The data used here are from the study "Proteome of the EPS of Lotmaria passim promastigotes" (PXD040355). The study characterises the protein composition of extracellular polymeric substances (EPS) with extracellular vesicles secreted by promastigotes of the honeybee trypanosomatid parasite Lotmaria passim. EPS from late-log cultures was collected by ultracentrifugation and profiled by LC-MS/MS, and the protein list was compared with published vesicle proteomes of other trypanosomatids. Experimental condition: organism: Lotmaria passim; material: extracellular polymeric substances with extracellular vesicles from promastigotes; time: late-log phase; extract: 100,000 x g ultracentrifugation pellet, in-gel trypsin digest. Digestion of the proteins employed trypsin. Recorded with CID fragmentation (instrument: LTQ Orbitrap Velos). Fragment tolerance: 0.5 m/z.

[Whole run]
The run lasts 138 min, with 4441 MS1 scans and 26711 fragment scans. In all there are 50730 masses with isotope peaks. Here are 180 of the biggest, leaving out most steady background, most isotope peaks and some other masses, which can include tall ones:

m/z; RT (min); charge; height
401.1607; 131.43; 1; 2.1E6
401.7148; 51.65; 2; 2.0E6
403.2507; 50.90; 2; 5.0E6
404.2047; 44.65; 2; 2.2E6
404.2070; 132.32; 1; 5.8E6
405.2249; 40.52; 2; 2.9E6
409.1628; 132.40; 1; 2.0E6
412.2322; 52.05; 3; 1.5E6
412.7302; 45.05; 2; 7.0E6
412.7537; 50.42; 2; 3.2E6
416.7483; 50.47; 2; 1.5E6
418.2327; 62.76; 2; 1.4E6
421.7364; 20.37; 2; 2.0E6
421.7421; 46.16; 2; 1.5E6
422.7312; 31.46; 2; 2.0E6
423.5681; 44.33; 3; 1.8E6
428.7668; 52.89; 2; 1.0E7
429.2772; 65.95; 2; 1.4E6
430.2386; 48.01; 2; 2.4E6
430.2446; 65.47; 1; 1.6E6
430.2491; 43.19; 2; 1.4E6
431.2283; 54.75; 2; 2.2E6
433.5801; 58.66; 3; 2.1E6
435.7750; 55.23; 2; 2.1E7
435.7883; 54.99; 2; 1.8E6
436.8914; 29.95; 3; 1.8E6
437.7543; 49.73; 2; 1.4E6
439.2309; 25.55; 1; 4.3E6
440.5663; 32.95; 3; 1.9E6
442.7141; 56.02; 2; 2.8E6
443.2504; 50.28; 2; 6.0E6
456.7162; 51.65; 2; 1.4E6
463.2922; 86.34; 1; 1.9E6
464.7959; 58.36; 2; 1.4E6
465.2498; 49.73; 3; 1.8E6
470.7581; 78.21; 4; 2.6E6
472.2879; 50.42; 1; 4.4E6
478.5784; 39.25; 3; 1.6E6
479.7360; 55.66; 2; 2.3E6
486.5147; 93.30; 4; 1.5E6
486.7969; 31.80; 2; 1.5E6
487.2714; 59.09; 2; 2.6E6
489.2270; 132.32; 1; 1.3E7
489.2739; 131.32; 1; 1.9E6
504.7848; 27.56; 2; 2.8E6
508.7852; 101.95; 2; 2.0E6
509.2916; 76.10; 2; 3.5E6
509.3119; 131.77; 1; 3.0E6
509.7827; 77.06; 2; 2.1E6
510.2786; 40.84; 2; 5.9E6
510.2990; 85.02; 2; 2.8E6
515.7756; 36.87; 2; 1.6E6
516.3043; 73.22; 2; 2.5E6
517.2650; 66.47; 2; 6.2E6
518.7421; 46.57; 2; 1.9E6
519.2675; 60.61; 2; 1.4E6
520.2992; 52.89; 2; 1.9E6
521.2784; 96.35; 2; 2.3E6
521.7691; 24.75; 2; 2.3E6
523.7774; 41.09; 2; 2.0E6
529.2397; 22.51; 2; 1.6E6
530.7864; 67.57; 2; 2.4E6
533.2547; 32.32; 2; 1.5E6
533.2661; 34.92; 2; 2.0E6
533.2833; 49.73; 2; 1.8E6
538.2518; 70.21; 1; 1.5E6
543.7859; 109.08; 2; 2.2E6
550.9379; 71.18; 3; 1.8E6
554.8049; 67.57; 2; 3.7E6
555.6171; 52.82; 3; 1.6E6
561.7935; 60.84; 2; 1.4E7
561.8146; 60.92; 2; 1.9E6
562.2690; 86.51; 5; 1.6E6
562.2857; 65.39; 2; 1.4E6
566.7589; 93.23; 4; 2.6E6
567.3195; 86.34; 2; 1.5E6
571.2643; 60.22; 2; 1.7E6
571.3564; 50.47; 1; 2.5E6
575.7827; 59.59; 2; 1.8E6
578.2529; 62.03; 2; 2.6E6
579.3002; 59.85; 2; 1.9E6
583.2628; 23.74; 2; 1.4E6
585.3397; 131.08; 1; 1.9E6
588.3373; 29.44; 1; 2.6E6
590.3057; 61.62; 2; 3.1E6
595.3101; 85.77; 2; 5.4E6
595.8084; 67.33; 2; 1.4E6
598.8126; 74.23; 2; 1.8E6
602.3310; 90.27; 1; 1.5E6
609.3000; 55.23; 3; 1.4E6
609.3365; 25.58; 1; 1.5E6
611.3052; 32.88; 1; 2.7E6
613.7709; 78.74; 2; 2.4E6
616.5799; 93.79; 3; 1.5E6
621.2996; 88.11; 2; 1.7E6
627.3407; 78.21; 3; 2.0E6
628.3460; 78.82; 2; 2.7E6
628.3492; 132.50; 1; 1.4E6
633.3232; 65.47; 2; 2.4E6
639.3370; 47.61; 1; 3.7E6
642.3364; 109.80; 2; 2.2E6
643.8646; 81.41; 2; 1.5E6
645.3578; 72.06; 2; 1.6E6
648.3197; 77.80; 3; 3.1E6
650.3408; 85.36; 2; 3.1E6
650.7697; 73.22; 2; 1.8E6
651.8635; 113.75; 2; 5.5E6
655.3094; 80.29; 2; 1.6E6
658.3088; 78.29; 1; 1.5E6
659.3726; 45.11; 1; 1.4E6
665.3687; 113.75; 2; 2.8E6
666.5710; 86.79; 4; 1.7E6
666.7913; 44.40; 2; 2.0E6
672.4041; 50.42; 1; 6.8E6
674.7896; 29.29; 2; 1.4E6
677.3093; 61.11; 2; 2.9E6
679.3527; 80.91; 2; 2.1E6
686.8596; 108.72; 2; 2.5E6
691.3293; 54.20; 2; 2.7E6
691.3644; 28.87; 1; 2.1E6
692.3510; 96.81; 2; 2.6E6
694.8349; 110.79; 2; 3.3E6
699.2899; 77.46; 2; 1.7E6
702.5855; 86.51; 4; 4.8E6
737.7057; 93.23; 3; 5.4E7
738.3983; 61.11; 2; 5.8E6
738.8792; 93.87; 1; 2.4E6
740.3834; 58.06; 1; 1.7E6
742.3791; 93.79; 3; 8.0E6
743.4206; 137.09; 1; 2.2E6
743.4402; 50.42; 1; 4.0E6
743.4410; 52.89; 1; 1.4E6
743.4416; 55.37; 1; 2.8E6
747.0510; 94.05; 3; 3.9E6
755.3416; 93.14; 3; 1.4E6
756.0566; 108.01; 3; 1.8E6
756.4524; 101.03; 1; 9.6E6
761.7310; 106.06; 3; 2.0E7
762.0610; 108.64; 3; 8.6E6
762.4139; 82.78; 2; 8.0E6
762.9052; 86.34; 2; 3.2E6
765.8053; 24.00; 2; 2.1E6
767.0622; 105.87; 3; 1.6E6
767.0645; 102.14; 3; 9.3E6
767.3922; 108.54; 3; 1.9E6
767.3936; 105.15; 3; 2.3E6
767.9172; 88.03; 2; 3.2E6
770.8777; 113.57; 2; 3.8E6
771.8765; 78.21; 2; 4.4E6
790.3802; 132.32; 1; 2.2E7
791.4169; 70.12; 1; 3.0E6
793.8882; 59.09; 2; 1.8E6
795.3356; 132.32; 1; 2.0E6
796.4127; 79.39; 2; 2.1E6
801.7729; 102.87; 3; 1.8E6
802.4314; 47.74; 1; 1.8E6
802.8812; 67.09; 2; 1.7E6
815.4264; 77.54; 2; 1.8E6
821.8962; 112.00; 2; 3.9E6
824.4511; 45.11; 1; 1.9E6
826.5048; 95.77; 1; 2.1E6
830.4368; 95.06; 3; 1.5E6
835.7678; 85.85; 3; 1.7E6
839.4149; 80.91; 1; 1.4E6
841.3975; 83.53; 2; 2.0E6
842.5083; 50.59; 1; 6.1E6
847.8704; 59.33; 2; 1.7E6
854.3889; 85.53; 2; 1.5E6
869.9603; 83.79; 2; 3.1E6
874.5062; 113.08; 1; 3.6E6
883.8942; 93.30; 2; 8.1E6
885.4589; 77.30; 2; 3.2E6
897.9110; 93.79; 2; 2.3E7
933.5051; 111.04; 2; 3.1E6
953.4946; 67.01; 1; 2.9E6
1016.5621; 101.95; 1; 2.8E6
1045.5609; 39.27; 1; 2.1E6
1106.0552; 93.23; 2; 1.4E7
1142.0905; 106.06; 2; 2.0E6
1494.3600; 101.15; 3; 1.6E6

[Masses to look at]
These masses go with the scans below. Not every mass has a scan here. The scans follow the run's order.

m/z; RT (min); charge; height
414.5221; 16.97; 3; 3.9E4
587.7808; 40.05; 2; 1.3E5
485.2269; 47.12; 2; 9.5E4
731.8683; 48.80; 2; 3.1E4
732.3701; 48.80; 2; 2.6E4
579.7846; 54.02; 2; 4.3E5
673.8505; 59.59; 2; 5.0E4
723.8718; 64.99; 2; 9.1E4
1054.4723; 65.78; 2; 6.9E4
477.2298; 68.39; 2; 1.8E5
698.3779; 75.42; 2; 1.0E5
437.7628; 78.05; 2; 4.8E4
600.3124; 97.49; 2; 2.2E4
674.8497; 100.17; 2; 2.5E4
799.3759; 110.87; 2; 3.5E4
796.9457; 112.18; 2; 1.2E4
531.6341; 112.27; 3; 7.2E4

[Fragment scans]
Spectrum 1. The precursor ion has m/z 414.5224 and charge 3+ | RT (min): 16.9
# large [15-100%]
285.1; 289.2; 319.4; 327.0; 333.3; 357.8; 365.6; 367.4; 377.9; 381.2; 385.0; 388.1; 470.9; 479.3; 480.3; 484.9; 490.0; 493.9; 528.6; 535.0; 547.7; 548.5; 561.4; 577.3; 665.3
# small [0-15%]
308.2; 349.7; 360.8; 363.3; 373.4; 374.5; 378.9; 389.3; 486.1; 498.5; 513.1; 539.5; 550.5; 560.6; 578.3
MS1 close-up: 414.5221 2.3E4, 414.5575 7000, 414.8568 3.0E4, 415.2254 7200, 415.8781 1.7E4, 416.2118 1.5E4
Annotated peaks:
b2	285.1
y5++	289.2
b5++	333.3
y6++	357.8
y9+++	365.6
y8++	479.3
y4	480.3
y9++	547.7
y5	577.3
y5 M+1	578.3
b5	665.3
Proposed sequence: FHNEHPSSMR, fairly high

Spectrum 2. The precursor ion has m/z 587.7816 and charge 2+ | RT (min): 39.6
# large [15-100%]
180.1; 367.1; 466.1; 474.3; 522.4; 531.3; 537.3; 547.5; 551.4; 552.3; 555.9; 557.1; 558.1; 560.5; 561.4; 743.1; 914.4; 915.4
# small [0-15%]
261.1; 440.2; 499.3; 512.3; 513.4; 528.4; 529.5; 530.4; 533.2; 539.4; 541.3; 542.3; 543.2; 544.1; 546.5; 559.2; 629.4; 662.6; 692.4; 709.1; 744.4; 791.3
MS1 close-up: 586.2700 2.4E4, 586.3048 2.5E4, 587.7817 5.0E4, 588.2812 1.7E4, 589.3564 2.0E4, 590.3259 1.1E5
Annotated peaks:
b2	261.1
y3	367.1
y4	466.1
y9++	531.3
y5	629.4
b6	709.1
y6	743.1
b7-NH3	791.3
y8	914.4
y8 M+1	915.4
Proposed sequence: IM(ox)GNNYVYGK, high

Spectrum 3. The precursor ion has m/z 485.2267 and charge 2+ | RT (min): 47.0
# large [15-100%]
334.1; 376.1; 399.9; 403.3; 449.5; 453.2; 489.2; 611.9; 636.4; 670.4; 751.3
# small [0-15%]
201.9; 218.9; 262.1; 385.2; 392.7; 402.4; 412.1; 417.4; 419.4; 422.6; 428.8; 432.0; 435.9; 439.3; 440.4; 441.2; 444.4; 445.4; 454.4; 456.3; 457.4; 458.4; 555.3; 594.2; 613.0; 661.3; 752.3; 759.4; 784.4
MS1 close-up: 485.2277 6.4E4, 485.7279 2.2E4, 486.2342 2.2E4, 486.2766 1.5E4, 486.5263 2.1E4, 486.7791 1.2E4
Annotated peaks:
b2	218.9
y2	262.1
b3	334.1
y3	376.1
y4	489.2
b5	594.2
y5	636.4
y6	751.3
y6 M+1	752.3
Proposed sequence: AM(ox)DFLNSR, high

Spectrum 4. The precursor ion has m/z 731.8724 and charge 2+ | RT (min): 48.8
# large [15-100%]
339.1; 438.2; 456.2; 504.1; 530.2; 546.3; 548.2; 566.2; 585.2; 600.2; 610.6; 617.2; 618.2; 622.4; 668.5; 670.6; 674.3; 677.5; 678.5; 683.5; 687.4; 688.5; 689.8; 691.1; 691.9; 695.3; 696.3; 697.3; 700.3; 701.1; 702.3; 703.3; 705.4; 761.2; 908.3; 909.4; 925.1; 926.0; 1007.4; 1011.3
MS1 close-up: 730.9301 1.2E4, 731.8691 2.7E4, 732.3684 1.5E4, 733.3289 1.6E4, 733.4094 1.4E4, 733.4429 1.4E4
Annotated peaks:
b3-H2O	339.1
b4-H2O	438.2
b4	456.2
y9++	504.1
y5	546.3
y6	674.3
b6	702.3
b6 M+1	703.3
y7	761.2
y8	908.3
y8 M+1	909.4
y9	1007.4
Proposed sequence: EINVVM(ox)SQANVSR, high

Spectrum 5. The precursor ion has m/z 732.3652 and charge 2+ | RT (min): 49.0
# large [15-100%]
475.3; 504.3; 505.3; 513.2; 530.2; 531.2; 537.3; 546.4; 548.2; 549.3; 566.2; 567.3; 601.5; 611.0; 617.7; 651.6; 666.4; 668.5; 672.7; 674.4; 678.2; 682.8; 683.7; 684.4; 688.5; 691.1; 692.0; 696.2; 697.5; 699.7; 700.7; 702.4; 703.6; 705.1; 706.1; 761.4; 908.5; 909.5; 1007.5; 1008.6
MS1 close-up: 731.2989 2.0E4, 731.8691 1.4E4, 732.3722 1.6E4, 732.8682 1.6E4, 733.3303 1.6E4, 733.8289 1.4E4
Annotated peaks:
y4	475.3
y9++	504.3
b5-H2O	537.3
y5	546.4
y11++	611.0
y6	674.4
b6	702.4
y7	761.4
y8	908.5
y8 M+1	909.5
y9	1007.5
y9 M+1	1008.6
Proposed sequence: EINVVM(ox)SQANVSR picked at isotope +1, fairly high

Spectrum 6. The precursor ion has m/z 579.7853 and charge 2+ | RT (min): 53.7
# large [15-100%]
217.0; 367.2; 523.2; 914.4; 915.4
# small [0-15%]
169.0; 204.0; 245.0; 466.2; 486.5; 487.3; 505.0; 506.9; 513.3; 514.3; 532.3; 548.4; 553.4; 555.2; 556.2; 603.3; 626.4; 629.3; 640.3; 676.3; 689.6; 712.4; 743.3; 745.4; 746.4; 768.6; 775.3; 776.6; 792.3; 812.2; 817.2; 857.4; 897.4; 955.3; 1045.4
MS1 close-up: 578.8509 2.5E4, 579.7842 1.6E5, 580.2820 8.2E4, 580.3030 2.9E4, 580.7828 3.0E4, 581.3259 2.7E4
Against scan 2, this peptide measures about 15.99 Da lighter. The peaks in common include that scan's y3, y4, y5, y6 and y8. Shifted by that mass, divided by the ion's charge: that scan's b2 to 245.0, y9++ to 523.2.
Annotated peaks:
y2	204.0
a2	217.0
b2	245.0
y3	367.2
y4	466.2
b5-NH3	513.3
y9++	523.2
y5	629.3
b6-NH3	676.3
y6	743.3
b7-NH3	775.3
b7	792.3
y7	857.4
y8-NH3	897.4
y8	914.4
y8 M+1	915.4
b8	955.3
y9	1045.4
Proposed sequence: IMGNNYVYGK, high

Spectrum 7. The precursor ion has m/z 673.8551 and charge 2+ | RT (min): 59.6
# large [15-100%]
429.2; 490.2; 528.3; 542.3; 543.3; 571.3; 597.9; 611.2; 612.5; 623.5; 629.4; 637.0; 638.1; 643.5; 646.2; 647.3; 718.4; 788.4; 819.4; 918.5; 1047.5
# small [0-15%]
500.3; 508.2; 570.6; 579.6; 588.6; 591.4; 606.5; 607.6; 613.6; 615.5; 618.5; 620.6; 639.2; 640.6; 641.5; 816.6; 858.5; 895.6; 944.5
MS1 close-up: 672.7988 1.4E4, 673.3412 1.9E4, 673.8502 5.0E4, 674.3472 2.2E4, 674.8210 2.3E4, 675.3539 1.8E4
Annotated peaks:
b4	429.2
a5	500.3
b5	528.3
b6	629.4
y7	718.4
y8	819.4
y9	918.5
b9	944.5
y10	1047.5
Proposed sequence: AVEEVTPAFGQAK, high

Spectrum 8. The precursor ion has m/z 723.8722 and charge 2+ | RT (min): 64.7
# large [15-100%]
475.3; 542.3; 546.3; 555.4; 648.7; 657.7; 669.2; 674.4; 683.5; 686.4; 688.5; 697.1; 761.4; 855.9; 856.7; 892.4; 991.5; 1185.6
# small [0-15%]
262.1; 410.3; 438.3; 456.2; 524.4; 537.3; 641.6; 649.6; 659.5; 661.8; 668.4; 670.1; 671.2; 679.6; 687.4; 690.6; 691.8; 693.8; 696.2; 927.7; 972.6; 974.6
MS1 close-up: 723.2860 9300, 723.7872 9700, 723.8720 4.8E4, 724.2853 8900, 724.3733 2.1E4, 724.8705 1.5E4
Relative to scan 4, the neutral mass is about 16.00 Da lighter. Recurring here: scan 4's b4, y5, y6 and y7. Shifted by that mass: scan 4's b6 to 686.4, y8 to 892.4, y9 to 991.5.
Annotated peaks:
y2	262.1
b4-H2O	438.3
b4	456.2
y4	475.3
b5-H2O	537.3
y5	546.3
b5	555.4
y12++	659.5
b6-H2O	668.4
y6	674.4
b6	686.4
b6 M+1	687.4
y7	761.4
y8	892.4
b9	972.6
y9	991.5
b11	1185.6
Proposed sequence: EINVVMSQANVSR, high

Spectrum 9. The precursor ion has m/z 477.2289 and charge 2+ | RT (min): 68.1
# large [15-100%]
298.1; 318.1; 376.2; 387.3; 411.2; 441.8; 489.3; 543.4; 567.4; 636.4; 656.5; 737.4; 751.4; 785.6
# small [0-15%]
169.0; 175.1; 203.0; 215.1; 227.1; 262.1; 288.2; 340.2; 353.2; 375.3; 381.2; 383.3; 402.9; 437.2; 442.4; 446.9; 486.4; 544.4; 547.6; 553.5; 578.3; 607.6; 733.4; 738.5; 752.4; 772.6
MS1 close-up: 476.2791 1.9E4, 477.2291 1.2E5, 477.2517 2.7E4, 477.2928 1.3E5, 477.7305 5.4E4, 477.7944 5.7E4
Compared with scan 3, this peptide measures about 16.00 Da lighter. Recurring here: that scan's y2, y3, y4, y5 and y6. Shifted by that mass: that scan's b2 to 203.0, b3 to 318.1, b5 to 578.3.
Annotated peaks:
a2 or y1	175.1
b2	203.0
y2	262.1
b3	318.1
y3	376.2
a4	437.2
y7++	441.8
y4	489.3
b5	578.3
y5	636.4
y6-H2O	733.4
y6	751.4
y6 M+1	752.4
Proposed sequence: AMDFLNSR, high

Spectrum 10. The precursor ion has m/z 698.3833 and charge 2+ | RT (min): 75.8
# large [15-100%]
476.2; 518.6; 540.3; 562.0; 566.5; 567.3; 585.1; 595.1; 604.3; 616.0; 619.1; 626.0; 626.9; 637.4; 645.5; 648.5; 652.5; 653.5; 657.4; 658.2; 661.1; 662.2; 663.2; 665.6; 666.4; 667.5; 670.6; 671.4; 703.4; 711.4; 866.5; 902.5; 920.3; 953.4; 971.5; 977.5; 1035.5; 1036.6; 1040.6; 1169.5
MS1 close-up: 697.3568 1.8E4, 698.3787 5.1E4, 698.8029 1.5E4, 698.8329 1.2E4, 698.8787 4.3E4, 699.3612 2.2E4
Annotated peaks:
y4	476.2
y5	604.3
y6	703.4
y7	866.5
b8-H2O	902.5
b8	920.3
y8	953.4
y9	1040.6
y10	1169.5
Proposed sequence: ILESSYVQSTLR, high

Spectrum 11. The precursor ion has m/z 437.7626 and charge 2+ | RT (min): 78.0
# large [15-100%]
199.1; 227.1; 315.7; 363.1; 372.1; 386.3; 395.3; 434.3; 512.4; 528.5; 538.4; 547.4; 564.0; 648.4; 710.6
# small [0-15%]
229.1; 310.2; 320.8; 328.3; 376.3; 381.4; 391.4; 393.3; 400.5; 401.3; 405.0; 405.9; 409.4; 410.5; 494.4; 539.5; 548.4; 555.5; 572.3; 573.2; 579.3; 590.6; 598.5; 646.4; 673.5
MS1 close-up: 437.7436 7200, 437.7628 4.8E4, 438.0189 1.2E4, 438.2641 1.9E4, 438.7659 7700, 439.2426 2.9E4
Annotated peaks:
a2	199.1
b2	227.1
b3-H2O	310.2
b3	328.3
y3	363.1
y7++	381.4
y4	434.3
b5-H2O	494.4
b5	512.4
y5	547.4
y5 M+1	548.4
y6	648.4
Proposed sequence: LLTLAGMR, high

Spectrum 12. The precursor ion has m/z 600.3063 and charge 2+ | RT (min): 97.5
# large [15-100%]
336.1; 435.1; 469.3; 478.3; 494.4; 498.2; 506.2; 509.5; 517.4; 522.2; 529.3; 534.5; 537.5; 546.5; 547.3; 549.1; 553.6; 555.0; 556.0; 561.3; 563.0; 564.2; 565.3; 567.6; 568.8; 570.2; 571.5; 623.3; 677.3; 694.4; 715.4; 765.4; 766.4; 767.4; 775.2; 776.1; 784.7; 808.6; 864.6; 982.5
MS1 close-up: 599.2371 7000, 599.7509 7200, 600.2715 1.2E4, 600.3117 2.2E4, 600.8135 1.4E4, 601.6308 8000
Annotated peaks:
b3	336.1
b4	435.1
y4	494.4
y9++	498.2
b5	506.2
y5	623.3
y6-NH3	677.3
y6	694.4
y7	765.4
y7 M+1	766.4
y8	864.6
b9	982.5
Proposed sequence: GFMVAAEYLAK, high

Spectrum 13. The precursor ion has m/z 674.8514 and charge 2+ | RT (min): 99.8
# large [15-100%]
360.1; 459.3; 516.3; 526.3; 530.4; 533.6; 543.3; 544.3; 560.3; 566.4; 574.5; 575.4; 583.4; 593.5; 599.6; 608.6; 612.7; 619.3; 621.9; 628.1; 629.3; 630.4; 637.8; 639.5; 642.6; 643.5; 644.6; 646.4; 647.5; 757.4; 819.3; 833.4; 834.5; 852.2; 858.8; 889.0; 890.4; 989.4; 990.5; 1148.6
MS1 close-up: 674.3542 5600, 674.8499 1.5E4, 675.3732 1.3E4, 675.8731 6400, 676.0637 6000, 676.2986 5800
Annotated peaks:
y3	360.1
y4	459.3
b4	516.3
y5	530.4
y6	629.3
y6 M+1	630.4
y11++	639.5
b7	819.3
y8	833.4
y8 M+1	834.5
b8	890.4
b9	989.4
b9 M+1	990.5
y10	1148.6
Proposed sequence: AEWEGFVAVVNK, high

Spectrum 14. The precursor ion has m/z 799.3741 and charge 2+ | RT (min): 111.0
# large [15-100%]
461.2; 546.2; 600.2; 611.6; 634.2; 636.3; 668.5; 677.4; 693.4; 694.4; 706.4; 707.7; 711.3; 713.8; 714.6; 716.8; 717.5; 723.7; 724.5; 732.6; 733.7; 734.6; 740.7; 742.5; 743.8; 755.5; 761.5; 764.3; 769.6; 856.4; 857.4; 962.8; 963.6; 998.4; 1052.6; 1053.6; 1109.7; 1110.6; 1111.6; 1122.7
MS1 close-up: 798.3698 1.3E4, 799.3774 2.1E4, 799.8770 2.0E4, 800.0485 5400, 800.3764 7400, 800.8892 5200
Annotated peaks:
a4	461.2
b5	546.2
y4	636.3
y5	693.4
y5 M+1	694.4
b7	742.5
y6	856.4
y6 M+1	857.4
y8	1052.6
y8 M+1	1053.6
y9	1109.7
y9 M+1	1110.6
Proposed sequence: EMDLGPVYGFQWR, high

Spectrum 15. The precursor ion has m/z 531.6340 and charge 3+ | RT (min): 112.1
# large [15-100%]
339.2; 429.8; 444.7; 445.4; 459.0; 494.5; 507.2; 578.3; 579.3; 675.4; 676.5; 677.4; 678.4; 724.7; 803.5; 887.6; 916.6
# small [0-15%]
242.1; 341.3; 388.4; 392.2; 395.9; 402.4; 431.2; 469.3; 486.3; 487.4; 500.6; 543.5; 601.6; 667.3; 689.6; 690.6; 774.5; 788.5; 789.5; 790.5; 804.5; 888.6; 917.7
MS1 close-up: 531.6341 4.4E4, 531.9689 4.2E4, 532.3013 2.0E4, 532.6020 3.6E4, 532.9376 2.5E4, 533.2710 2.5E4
Annotated peaks:
b2	242.1
b3 or y6++	339.2
y3	392.2
y7++	395.9
b7++	402.4
b8++	459.0
b4	486.3
y4	507.2
y5	578.3
y5 M+1	579.3
b11++	601.6
y12++	676.5
y6	677.4
y6 M+1	678.4
y7	790.5
b7	803.5
b7 M+1	804.5
b8	916.6
b8 M+1	917.7
Proposed sequence: LKPFIGFLVADMNK, high

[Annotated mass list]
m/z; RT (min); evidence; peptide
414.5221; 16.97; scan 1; FHNEHPSSMR
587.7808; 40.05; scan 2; IM(ox)GNNYVYGK
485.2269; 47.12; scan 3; AM(ox)DFLNSR
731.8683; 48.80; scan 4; EINVVM(ox)SQANVSR
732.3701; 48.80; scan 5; EINVVM(ox)SQANVSR picked at isotope +1
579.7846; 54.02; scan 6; IMGNNYVYGK
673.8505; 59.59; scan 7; AVEEVTPAFGQAK
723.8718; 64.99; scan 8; EINVVMSQANVSR
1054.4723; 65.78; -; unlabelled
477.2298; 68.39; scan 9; AMDFLNSR
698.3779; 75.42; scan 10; ILESSYVQSTLR
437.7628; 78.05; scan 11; LLTLAGMR
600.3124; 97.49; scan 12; GFMVAAEYLAK
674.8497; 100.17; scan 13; AEWEGFVAVVNK
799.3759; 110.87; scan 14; EMDLGPVYGFQWR
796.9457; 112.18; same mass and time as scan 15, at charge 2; LKPFIGFLVADMNK
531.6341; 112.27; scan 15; LKPFIGFLVADMNK